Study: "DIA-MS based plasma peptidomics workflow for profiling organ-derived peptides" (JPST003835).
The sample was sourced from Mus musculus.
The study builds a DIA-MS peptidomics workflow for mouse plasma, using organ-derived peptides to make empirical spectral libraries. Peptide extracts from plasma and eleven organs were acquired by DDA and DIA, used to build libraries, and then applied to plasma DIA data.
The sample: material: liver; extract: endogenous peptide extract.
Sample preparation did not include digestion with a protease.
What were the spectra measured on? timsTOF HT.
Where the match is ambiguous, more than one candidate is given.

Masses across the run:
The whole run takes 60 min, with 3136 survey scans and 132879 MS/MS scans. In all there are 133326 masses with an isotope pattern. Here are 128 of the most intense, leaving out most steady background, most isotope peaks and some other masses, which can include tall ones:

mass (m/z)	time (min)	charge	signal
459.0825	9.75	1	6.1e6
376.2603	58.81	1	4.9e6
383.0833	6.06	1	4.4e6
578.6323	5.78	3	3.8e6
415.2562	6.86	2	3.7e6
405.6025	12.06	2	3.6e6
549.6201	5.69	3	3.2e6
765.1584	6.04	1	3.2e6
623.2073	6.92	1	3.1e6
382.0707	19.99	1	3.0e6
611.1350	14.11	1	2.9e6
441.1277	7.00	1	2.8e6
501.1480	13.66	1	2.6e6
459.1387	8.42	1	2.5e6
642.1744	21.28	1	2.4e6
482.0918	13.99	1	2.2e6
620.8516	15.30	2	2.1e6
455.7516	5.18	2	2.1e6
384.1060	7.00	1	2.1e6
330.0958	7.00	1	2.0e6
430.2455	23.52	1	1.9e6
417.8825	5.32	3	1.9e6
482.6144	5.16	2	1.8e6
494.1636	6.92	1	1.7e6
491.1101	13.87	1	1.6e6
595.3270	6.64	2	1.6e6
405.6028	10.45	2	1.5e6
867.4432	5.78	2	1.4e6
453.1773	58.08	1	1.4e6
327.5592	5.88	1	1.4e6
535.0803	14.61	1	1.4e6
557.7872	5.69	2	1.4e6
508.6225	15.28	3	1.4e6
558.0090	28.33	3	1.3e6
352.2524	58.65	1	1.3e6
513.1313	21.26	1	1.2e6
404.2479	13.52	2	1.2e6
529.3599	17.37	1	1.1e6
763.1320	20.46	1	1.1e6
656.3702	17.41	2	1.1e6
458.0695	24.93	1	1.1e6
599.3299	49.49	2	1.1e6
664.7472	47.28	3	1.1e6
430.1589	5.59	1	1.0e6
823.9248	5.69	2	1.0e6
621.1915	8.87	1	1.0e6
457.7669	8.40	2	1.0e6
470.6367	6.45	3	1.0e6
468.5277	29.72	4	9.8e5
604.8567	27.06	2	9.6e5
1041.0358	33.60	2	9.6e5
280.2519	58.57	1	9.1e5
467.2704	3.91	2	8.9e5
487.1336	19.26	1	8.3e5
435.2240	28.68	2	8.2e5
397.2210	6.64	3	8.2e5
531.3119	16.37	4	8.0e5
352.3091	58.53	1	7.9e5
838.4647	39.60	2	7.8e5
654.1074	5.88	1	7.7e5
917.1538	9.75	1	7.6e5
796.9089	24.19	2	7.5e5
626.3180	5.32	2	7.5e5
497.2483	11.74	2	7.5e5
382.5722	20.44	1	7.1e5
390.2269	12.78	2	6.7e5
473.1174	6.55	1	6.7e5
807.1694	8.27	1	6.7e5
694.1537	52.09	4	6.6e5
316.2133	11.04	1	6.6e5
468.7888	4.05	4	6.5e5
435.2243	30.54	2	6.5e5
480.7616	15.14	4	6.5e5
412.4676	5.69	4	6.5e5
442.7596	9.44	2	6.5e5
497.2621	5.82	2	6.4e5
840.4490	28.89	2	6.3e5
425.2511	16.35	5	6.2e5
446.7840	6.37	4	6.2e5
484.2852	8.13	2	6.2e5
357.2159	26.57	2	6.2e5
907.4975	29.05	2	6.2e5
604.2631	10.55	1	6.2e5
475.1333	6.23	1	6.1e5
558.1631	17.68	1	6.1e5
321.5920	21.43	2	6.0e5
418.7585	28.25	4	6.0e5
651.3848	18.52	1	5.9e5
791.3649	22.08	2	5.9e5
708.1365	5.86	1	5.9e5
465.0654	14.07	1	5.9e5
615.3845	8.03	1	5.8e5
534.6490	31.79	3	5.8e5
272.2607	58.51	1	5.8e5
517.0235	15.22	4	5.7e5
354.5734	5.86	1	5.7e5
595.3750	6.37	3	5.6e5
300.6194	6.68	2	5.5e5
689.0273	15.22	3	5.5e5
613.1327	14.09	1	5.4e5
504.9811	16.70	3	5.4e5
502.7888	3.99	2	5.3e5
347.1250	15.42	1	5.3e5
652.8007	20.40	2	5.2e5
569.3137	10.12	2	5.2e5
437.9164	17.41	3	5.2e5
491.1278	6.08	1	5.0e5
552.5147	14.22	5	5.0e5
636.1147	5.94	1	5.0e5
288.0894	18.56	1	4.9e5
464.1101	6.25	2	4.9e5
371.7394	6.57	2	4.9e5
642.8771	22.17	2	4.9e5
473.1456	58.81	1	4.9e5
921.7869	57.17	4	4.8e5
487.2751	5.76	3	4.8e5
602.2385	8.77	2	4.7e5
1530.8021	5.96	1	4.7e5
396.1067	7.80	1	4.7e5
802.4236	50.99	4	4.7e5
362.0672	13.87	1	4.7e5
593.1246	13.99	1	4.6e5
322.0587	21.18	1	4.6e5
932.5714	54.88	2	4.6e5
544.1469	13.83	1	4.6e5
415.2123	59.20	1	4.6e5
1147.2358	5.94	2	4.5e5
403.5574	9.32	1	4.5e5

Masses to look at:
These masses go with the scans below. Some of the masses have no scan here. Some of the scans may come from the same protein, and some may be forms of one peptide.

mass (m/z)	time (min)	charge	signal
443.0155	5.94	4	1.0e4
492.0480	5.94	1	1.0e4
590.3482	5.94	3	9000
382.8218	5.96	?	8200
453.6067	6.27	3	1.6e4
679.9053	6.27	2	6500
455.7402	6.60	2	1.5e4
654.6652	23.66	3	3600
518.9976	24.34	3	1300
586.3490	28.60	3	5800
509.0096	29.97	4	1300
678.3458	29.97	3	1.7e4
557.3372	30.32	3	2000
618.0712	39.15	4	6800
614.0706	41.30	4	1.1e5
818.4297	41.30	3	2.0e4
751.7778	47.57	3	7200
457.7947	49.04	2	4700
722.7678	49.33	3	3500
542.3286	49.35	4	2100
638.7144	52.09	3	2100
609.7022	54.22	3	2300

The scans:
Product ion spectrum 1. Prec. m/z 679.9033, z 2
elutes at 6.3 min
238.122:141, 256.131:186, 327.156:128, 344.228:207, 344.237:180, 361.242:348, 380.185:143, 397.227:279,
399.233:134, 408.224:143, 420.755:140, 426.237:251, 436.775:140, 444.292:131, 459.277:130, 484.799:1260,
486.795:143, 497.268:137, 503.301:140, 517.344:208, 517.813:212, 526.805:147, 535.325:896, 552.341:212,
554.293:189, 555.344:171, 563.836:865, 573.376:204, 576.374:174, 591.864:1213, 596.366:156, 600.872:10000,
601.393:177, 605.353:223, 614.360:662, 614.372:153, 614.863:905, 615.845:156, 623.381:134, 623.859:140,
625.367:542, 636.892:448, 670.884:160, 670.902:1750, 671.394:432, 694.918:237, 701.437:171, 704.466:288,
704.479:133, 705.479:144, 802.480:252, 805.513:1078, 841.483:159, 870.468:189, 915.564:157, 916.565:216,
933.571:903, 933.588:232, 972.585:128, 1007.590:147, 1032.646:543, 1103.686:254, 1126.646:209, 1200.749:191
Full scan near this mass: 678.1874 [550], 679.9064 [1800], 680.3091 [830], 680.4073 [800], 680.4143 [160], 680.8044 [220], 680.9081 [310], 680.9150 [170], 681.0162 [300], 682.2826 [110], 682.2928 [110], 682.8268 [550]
Peptide call: SAPAVQTKSKKTL (confidence 0.99)
What each peak is: 238.122 = b(3)-H2O, 256.131 = b(3), 344.228 = y(6)-NH3++, 361.242 = y(3), 408.224 = b(5)-H2O, 426.237 = b(5), 552.341 = y(10)++, 554.293 = b(6), 563.836 = b(11)++, 576.374 = y(5), 591.864 = y(11)-H2O++, 600.872 = y(11)++, 605.353 = b(12)-H2O++, 614.360 = b(12)++, 614.863 = b(12)++ M+1, 625.367 = PAVQTK internal, 670.902 = parent-H2O++, 671.394 = parent-NH3++, 704.466 = y(6), 805.513 = y(7), 870.468 = b(9), 915.564 = y(8)-H2O, 933.571 = y(8), 1032.646 = y(9), 1103.686 = y(10), 1126.646 = b(11), 1200.749 = y(11)

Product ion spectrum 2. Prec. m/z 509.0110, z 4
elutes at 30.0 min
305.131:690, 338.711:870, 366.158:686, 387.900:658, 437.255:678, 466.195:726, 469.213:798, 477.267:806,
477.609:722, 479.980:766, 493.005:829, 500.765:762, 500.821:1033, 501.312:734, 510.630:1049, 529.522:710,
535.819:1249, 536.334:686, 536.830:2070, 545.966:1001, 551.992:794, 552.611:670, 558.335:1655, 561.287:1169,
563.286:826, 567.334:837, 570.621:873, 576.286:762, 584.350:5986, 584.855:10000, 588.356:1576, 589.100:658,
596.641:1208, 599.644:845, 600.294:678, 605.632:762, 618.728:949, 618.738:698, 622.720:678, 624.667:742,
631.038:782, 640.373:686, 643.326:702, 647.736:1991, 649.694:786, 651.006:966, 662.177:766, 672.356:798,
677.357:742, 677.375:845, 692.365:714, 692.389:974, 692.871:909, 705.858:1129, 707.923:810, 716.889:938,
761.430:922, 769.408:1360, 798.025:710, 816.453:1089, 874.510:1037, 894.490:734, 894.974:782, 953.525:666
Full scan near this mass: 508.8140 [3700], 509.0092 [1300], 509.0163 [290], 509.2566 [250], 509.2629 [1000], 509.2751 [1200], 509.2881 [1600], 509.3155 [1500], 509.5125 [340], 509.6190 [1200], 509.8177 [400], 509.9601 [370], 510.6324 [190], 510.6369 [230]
Peptide call: SGTSYKDLMPHDLARAALS (confidence 0.90)
What each peak is: 477.267 = y(9)++, 588.356 = y(6), 596.641 = y(16)+++, 605.632 = b(17)+++, 643.326 = b(18)+++, 769.408 = y(14)++, 816.453 = y(8), 953.525 = y(9)

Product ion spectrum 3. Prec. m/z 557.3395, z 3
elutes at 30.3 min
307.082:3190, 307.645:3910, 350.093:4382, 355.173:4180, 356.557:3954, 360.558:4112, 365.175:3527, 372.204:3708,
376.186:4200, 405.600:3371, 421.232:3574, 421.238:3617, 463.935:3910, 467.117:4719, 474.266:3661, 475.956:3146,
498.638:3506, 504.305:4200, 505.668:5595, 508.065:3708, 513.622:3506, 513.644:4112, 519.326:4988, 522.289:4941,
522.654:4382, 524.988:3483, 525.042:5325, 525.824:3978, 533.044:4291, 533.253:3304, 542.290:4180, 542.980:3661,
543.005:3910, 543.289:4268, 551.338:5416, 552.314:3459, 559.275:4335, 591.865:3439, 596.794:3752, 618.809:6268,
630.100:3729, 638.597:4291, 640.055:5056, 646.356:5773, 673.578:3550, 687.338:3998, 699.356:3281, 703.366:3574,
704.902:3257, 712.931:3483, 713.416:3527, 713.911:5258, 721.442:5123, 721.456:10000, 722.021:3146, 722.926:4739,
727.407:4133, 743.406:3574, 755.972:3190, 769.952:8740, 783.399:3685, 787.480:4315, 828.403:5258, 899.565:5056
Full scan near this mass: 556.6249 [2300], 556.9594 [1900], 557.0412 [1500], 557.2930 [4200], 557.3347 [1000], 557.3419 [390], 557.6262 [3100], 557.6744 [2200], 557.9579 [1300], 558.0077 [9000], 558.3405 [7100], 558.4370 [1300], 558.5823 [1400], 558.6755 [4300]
Peptide call: DLNKAKTLGQRLSLL (confidence 0.90)
What each peak is: 542.290 = b(5), 551.338 = parent-H2O+++, 591.865 = y(11)-NH3++, 704.902 = b(13)-NH3++, 712.931 = y(13)-NH3++, 713.416 = b(13)++, 721.442 = y(13)++, 769.952 = b(14)++, 899.565 = y(8)

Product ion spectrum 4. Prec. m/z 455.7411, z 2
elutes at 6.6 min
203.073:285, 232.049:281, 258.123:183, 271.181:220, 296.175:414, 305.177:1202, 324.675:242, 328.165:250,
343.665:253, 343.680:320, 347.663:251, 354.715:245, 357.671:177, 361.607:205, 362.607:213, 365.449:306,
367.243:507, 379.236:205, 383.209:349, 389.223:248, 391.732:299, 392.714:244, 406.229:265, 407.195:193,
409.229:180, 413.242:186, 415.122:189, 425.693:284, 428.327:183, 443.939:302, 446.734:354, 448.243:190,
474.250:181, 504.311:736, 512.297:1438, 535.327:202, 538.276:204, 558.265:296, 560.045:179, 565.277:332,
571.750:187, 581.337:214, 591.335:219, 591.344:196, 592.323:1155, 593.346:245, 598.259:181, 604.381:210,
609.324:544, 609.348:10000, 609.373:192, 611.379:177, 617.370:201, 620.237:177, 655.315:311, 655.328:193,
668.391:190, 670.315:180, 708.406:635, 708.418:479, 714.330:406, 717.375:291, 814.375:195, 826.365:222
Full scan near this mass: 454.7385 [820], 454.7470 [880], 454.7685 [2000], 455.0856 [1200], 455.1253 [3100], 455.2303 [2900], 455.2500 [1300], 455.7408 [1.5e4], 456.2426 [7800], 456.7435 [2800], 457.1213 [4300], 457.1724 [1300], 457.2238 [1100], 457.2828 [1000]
Peptide call: SDVPIRHS (confidence 0.90)
What each peak is: 296.175 = y(5)-H2O++, 305.177 = y(5)++, 354.715 = y(6)++, 446.734 = parent-H2O++, 512.297 = y(4), 591.335 = y(5)-H2O, 592.323 = y(5)-NH3, 609.348 = y(5), 708.418 = y(6)

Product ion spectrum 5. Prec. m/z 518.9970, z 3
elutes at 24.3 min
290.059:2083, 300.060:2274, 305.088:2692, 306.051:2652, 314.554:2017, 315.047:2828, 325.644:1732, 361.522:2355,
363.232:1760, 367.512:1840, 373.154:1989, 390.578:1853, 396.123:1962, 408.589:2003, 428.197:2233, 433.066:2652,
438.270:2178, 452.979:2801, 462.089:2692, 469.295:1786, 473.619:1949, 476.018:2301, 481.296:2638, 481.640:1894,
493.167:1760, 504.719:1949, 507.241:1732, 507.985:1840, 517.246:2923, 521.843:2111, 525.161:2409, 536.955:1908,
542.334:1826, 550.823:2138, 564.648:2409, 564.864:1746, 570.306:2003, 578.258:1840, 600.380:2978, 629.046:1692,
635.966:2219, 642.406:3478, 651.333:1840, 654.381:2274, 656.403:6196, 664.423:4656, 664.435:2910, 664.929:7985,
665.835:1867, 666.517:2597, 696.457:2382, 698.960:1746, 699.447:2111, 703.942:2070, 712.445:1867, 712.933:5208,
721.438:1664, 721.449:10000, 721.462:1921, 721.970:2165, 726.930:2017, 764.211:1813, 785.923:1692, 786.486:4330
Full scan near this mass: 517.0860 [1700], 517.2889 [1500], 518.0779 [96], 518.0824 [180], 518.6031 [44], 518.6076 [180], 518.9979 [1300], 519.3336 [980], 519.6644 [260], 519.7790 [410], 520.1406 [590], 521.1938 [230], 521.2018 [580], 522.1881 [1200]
Peptide call: LNKAKTLGQRLSLL (confidence 0.99)
What each peak is: 564.864 = y(10)++, 600.380 = y(11)++, 664.423 = y(12)++, 712.445 = b(13)++, 712.933 = y(13)-NH3++, 721.449 = y(13)++, 786.486 = y(7)

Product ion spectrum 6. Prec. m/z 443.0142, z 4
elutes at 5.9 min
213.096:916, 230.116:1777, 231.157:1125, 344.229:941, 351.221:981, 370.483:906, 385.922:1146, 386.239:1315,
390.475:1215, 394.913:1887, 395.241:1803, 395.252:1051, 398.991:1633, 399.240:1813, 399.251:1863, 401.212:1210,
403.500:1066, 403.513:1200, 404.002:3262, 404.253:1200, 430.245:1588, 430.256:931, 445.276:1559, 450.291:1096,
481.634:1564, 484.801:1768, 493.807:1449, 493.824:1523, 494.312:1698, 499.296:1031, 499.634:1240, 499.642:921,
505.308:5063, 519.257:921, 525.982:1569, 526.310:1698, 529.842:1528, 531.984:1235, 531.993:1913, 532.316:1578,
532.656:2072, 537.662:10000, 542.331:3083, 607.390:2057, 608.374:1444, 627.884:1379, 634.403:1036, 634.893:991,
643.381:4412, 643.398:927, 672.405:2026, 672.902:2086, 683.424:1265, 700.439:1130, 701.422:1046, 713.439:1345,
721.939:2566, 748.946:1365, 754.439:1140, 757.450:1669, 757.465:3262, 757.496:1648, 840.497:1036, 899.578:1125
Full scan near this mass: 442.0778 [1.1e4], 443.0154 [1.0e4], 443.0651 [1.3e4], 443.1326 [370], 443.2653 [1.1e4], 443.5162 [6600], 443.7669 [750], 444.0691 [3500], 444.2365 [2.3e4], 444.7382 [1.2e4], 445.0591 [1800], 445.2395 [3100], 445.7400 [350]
Peptide call: SAPAVQTKSKKTLAKPN (confidence 0.99)
What each peak is: 230.116 = y(2), 344.229 = KSK internal, 386.239 = y(7)++, 403.500 = y(15)++++, 445.276 = TKSK internal, 450.291 = y(8)++, 481.634 = y(13)+++, 484.801 = y(9)-H2O++, 493.807 = y(9)++, 494.312 = y(9)++ M+1, 505.308 = y(14)+++, 537.662 = y(15)+++, 542.331 = y(5), 608.374 = y(11)++, 643.381 = y(6), 672.405 = y(12)++, 672.902 = y(12)++ M+1, 713.439 = y(13)-NH3++, 721.939 = y(13)++, 748.946 = y(14)-NH3++, 754.439 = y(7)-NH3, 757.450 = y(14)++, 899.578 = y(8)

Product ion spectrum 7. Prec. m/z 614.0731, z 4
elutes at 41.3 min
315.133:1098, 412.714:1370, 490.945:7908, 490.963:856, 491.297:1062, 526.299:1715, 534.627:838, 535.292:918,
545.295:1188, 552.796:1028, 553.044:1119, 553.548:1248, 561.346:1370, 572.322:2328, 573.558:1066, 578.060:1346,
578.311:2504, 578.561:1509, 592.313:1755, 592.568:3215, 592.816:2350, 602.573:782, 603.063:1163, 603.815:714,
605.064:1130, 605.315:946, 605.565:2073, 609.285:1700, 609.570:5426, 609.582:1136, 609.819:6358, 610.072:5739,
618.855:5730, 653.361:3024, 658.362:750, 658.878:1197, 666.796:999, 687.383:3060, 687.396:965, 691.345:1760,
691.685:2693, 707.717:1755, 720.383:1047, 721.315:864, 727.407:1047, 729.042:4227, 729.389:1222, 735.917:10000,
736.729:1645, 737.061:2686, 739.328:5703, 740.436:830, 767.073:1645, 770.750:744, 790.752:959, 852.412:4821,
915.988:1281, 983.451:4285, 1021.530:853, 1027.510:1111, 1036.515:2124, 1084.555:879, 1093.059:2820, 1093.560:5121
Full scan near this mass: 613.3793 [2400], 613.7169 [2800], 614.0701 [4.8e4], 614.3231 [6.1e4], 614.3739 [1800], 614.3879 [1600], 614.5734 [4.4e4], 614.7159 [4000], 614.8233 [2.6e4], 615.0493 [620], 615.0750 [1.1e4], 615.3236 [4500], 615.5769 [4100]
Peptide call: SGTSYKDLMPHDLARAALSGLLH (confidence 0.99)
What each peak is: 315.133 = b(4)-H2O, 490.945 = y(14)+++, 526.299 = y(5), 534.627 = y(15)+++, 552.796 = y(20)++++, 553.044 = y(20)++++ M+1, 561.346 = y(11)++, 572.322 = y(16)+++, 578.060 = y(21)++++, 578.311 = y(21)++++ M+1, 578.561 = y(21)++++ M+2, 592.313 = y(22)++++, 592.568 = y(22)++++ M+1, 592.816 = y(22)++++ M+2, 609.285 = b(11)++, 609.570 = parent-H2O++++, 609.819 = parent-NH3++++, 610.072 = parent-NH3++++ M+1, 618.855 = y(12)++, 653.361 = y(18)+++, 666.796 = b(12)++, 687.383 = y(13)++, 691.345 = b(20)+++, 691.685 = b(20)+++ M+1, 707.717 = y(19)+++, 721.315 = b(7)-H2O, 727.407 = y(14)-NH3++, 729.042 = b(21)+++, 735.917 = y(14)++, 736.729 = y(20)+++, 737.061 = y(20)+++ M+1, 739.328 = b(7), 852.412 = b(8), 983.451 = b(9), 1027.510 = b(20)-H2O++, 1036.515 = b(20)++, 1084.555 = b(21)-NH3++, 1093.059 = b(21)++, 1093.560 = b(21)++ M+1

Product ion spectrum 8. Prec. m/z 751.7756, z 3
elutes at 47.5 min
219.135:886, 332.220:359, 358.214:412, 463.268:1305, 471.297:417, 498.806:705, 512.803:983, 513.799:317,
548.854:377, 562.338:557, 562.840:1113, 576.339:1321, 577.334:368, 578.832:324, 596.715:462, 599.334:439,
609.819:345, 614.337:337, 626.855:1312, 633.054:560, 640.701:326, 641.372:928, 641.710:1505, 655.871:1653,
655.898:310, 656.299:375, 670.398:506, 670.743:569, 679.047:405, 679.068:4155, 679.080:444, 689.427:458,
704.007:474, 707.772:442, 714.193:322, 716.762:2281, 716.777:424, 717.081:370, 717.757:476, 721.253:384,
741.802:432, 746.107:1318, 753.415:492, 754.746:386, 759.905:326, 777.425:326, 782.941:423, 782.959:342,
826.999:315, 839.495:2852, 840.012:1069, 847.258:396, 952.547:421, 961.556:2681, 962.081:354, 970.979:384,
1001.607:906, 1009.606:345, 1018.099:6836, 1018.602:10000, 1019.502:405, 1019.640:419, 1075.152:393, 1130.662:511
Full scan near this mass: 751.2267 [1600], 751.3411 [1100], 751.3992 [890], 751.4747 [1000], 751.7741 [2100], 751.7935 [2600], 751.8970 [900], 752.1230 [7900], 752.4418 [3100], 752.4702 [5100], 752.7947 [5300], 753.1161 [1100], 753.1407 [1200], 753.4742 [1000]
Peptide call: KPNMKNIVVVEGVRIPFLLS (confidence 0.90)
What each peak is: 219.135 = y(2), 332.220 = y(3), 358.214 = IPF internal, 463.268 = b(8)++, 471.297 = IPFL internal, 512.803 = b(9)++, 562.338 = b(10)++, 576.339 = y(5), 599.334 = b(5), 626.855 = b(11)++, 655.898 = y(12)-H2O++, 689.427 = y(6), 746.107 = parent-NH3+++, 782.959 = b(14)++, 839.495 = b(15)++, 952.547 = b(17)-H2O++, 961.556 = b(17)++, 1001.607 = y(9), 1018.099 = b(18)++, 1018.602 = b(18)++ M+1, 1130.662 = y(10)

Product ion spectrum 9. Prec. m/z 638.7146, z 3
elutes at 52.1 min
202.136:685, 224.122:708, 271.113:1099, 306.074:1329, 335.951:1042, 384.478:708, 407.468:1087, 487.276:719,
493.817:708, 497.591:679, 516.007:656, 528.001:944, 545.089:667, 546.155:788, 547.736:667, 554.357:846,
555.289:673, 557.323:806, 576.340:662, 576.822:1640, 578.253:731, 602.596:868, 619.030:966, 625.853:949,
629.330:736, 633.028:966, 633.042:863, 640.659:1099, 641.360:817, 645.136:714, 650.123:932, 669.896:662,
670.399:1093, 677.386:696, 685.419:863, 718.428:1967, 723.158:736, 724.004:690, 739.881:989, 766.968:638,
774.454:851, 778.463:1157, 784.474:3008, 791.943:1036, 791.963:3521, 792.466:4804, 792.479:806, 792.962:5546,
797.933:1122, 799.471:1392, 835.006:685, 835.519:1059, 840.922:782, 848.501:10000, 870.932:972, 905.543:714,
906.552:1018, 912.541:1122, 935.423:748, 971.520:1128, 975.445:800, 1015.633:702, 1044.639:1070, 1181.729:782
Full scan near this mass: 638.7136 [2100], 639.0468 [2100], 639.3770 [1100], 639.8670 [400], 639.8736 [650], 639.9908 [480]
Against scan 8, this peptide measures about 339.18 Da lighter. The peaks in common include that scan's y(5). Moved by the same mass, divided by the ion's charge: that scan's b(15)++ to 669.896 (b(12)++ here), b(17)++ to 791.963 (b(14)++ here), b(18)++ to 848.501 (b(15)++ here).
Peptide call: MKNIVVVEGVRIPFLLS (confidence 0.90)
What each peak is: 487.276 = b(4), 557.323 = y(10)-NH3++, 576.340 = y(5), 633.042 = parent-NH3+++, 669.896 = b(12)++, 685.419 = b(6), 718.428 = b(13)++, 784.474 = b(7), 791.963 = b(14)++, 792.466 = b(14)++ M+1, 792.962 = b(14)++ M+2, 848.501 = b(15)++

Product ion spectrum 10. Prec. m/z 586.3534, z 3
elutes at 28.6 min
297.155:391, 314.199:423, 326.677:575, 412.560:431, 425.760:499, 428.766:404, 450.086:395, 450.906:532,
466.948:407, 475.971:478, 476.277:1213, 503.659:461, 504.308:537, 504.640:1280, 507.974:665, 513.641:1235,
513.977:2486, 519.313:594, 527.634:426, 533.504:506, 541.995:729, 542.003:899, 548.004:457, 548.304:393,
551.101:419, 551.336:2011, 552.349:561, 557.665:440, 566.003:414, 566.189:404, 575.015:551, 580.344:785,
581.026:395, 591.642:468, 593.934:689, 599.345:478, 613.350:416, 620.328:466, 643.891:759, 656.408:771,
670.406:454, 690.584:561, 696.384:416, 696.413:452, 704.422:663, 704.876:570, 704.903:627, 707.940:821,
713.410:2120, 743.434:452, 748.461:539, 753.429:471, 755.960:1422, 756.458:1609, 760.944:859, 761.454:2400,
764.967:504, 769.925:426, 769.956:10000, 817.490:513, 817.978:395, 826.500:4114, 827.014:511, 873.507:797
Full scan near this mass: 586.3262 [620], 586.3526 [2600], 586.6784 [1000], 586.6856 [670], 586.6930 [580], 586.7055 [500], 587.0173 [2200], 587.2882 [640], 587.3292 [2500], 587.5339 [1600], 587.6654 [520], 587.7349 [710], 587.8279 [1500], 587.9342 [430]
Against scan 3, this peptide measures about 87.04 Da heavier. Shared peaks include that scan's b(13)++ and b(14)++. Shifted by that mass, divided by the ion's charge: scan 3's y(13)++ to 764.967 (y(14)++ here).
Peptide call: DLNKAKTLGQRLSLLS (confidence 0.99)
What each peak is: 548.004 = y(15)+++, 580.344 = parent-H2O+++, 613.350 = b(11)++, 643.891 = y(12)++, 704.903 = b(13)-NH3++, 707.940 = y(13)++, 713.410 = b(13)++, 753.429 = b(7)-H2O, 755.960 = y(14)-H2O++, 756.458 = y(14)-NH3++, 760.944 = b(14)-H2O++, 761.454 = b(14)-NH3++, 764.967 = y(14)++, 769.956 = b(14)++, 817.490 = b(15)-H2O++, 817.978 = b(15)-NH3++, 826.500 = b(15)++, 873.507 = y(8)

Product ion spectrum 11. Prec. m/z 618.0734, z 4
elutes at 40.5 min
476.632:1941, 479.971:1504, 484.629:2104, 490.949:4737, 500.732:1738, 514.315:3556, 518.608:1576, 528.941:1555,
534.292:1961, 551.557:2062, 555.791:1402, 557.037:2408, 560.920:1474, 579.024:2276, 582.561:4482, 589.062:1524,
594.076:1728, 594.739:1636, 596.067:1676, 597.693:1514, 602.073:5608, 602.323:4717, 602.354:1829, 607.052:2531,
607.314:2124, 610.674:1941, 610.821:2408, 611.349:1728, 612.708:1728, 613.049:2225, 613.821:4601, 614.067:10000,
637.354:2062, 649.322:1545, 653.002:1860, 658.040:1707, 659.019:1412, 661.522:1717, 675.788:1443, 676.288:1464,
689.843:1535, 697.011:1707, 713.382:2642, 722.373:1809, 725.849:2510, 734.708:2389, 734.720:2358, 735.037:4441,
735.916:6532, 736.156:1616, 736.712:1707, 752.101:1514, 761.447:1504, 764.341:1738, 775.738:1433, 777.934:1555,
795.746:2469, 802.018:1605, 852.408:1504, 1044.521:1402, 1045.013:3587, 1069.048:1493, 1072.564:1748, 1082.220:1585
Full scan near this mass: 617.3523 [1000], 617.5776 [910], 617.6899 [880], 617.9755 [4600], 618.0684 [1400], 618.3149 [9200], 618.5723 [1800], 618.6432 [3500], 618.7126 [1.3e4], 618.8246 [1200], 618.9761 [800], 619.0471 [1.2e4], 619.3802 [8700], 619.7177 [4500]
Against scan 7, this peptide measures about 16.00 Da heavier. Recurring here: scan 7's b(8), y(14)++ and y(14)+++. Moved by the same mass, divided by the ion's charge: scan 7's b(20)++ to 1044.521.
Peptide call: SGTSYKDLM[+15.9949]PHDLARAALSGLLH (confidence 0.60)
What each peak is: 490.949 = y(14)+++, 602.073 = parent-CH4SO++++, 602.323 = parent-CH4SO++++ M+1, 613.821 = parent-NH3++++, 614.067 = parent-NH3++++ M+1, 735.916 = y(14)++, 775.738 = y(21)+++, 852.408 = b(8), 1044.521 = b(20)++, 1069.048 = y(19)++

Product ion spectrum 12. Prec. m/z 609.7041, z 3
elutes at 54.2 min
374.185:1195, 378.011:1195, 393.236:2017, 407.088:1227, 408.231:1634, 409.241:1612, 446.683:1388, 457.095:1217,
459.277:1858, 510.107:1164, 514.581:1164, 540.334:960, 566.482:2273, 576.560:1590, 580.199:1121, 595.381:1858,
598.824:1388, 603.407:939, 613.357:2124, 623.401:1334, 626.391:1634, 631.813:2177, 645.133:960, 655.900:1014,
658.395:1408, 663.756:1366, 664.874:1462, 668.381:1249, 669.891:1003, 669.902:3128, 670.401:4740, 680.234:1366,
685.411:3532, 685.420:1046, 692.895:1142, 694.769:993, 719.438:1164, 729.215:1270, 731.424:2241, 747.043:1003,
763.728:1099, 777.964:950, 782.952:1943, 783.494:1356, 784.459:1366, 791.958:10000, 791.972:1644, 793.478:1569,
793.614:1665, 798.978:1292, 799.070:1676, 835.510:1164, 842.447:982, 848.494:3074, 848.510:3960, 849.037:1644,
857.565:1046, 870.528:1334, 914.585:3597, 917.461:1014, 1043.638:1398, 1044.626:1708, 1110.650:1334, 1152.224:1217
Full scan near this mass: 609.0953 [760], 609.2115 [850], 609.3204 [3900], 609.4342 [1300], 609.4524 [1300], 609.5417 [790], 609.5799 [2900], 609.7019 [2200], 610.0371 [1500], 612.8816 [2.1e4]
Against scan 9, the neutral mass is about 87.03 Da lighter. The peaks in common include scan 9's b(6), b(12)++, b(14)++ and b(15)++.
Peptide call: MKNIVVVEGVRIPFLL (confidence 0.99)
What each peak is: 374.185 = b(3), 613.357 = b(11)++, 668.381 = b(6)-NH3, 669.902 = b(12)++, 670.401 = b(12)++ M+1, 685.411 = b(6), 782.952 = b(14)-H2O++, 791.958 = b(14)++, 848.510 = b(15)++, 857.565 = y(7), 914.585 = y(8), 1043.638 = y(9)

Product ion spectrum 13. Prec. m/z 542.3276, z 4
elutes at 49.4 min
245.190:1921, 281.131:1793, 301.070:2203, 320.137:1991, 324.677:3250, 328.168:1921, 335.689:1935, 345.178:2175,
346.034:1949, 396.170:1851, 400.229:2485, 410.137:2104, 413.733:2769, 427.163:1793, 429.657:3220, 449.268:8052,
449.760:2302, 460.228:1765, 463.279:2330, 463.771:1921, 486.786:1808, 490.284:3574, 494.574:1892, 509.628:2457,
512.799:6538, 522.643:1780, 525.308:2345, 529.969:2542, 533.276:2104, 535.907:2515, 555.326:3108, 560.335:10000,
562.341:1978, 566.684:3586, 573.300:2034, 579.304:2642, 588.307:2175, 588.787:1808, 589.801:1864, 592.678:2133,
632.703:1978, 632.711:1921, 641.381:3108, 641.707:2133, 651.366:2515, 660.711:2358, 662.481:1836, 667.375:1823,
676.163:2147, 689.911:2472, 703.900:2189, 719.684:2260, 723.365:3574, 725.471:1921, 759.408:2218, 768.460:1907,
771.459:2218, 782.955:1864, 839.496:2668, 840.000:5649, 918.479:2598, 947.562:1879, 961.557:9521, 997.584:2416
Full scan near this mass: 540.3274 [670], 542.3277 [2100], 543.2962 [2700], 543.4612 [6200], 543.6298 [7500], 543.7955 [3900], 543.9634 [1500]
Relative to scan 8, the neutral mass is about 87.02 Da lighter. Shared peaks include that scan's b(9)++, b(10)++, b(14)++, b(15)++ and b(17)++. Moved by the same mass: that scan's y(3) to 245.190 (y(2) here).
Peptide call: KPNMKNIVVVEGVRIPFLL (confidence 0.90)
What each peak is: 245.190 = y(2), 413.733 = b(7)++, 512.799 = b(9)++, 562.341 = b(10)++, 641.381 = b(17)+++, 782.955 = b(14)++, 839.496 = b(15)++, 840.000 = y(15)-NH3++, 961.557 = b(17)++

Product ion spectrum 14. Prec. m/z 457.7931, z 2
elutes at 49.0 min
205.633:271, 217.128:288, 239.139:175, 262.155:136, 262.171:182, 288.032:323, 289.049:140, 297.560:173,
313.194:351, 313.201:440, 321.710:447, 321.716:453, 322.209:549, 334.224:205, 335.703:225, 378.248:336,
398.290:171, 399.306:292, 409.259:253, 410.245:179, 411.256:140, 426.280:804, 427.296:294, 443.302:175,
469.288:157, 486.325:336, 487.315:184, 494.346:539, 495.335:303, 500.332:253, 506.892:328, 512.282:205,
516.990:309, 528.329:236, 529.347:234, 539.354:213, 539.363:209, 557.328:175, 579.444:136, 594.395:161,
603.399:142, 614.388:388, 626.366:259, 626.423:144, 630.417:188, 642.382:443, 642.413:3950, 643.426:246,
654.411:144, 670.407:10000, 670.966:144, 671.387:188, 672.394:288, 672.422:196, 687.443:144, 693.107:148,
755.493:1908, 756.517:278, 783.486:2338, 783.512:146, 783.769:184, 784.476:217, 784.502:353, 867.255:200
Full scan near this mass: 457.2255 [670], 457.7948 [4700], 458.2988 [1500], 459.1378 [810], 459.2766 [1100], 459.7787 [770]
Peptide call: GVRIPFLL (confidence 0.90)
What each peak is: 262.171 = b(5)++, 313.201 = b(3), 335.703 = b(6)++, 409.259 = b(4)-NH3, 426.280 = b(4), 670.407 = b(6), 755.493 = a(7), 783.486 = b(7)

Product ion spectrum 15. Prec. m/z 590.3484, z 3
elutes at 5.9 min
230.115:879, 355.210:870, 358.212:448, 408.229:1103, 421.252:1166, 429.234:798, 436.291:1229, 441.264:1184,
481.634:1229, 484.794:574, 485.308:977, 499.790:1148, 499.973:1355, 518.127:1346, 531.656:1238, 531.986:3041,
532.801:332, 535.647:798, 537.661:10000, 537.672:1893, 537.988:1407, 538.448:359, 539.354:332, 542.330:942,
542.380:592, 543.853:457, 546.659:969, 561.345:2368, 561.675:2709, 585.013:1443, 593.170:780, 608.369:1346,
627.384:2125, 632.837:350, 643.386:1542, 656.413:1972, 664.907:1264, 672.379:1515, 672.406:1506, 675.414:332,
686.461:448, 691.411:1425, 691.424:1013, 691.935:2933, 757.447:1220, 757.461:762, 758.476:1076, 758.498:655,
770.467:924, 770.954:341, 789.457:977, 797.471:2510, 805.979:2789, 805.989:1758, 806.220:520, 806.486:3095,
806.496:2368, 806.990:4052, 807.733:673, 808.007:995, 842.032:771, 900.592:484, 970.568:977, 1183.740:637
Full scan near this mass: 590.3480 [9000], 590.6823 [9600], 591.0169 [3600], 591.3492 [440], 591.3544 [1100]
The same neutral mass as scan 6, in a different charge state and at about the same time. The peaks in common include that scan's y(2), y(5), y(6), y(11)++, y(12)++, y(14)++ and y(15)+++.
Peptide call: SAPAVQTKSKKTLAKPN (confidence 0.99)
What each peak is: 230.115 = y(2), 358.212 = y(3), 408.229 = b(5)-H2O, 484.794 = y(9)-H2O++, 499.790 = b(10)++, 537.661 = y(15)+++, 542.330 = y(5), 608.369 = y(11)++, 643.386 = y(6), 672.406 = y(12)++, 757.461 = y(14)++, 770.467 = b(15)++, 797.471 = y(15)-NH3++, 805.979 = y(15)++, 806.486 = y(15)++ M+1, 806.990 = y(15)++ M+2

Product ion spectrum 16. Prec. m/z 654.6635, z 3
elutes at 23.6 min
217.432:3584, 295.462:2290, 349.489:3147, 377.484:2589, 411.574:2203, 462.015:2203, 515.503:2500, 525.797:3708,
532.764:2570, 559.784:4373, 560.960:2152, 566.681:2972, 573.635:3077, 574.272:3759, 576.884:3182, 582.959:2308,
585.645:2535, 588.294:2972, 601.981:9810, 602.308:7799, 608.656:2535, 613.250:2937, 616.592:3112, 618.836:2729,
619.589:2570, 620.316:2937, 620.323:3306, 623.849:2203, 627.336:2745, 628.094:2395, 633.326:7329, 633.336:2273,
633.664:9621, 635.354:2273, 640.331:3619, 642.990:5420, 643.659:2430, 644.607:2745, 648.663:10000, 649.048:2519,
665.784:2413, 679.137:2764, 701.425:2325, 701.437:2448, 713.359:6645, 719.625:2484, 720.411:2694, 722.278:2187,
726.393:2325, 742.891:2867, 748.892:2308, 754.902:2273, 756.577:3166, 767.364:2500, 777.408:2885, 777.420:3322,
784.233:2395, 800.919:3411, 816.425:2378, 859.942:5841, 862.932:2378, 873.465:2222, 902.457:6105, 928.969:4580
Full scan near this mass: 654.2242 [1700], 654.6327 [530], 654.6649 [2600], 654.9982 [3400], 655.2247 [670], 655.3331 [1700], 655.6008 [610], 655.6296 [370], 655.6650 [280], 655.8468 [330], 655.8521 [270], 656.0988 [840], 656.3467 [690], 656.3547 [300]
Peptide call: GTSYKDLM[+15.9949]PHDLARAALS (confidence 0.90)
What each peak is: 633.326 = parent-CH4SO+++, 633.664 = parent-CH4SO+++ M+1, 648.663 = parent-H2O+++, 701.425 = y(7), 713.359 = y(13)++, 777.408 = y(14)++, 902.457 = y(16)++, 928.969 = b(17)++

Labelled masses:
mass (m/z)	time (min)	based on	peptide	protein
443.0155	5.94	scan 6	SAPAVQTKSKKTLAKPN	Hadhb
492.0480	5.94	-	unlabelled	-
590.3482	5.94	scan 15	SAPAVQTKSKKTLAKPN	Hadhb
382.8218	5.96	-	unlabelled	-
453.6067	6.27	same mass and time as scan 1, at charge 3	SAPAVQTKSKKTL	Hadhb
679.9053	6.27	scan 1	SAPAVQTKSKKTL	Hadhb
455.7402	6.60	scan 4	SDVPIRHS	Hadhb
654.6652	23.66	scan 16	GTSYKDLM[+15.9949]PHDLARAALS	Hadhb
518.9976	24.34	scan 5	LNKAKTLGQRLSLL	Hadhb
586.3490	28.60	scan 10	DLNKAKTLGQRLSLLS	Hadhb
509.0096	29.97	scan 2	SGTSYKDLMPHDLARAALS	Hadhb
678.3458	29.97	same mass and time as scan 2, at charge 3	SGTSYKDLMPHDLARAALS	Hadhb
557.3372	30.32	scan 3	DLNKAKTLGQRLSLL	Hadhb
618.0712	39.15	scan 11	SGTSYKDLM[+15.9949]PHDLARAALSGLLH (uncertain)	Hadhb, if the peptide is right
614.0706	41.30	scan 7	SGTSYKDLMPHDLARAALSGLLH	Hadhb
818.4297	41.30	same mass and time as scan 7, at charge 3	SGTSYKDLMPHDLARAALSGLLH	Hadhb
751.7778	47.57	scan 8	KPNMKNIVVVEGVRIPFLLS	Hadhb
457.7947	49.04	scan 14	GVRIPFLL	Hadhb
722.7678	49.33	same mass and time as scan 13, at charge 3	KPNMKNIVVVEGVRIPFLL	Hadhb
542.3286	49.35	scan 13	KPNMKNIVVVEGVRIPFLL	Hadhb
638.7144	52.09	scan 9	MKNIVVVEGVRIPFLLS	Hadhb
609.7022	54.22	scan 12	MKNIVVVEGVRIPFLL	Hadhb

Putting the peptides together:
- Scans 1, 2, 3, 4, 5, 6, 7, 8, 9, 10, 12, 13, 14, 15 and 16: 14 peptides of Trifunctional enzyme subunit beta, mitochondrial (Hadhb, Q99JY0). These scans cover residues 35-90, 170-177 and 186-201 of its 475 residues. Scan 11 may belong here too.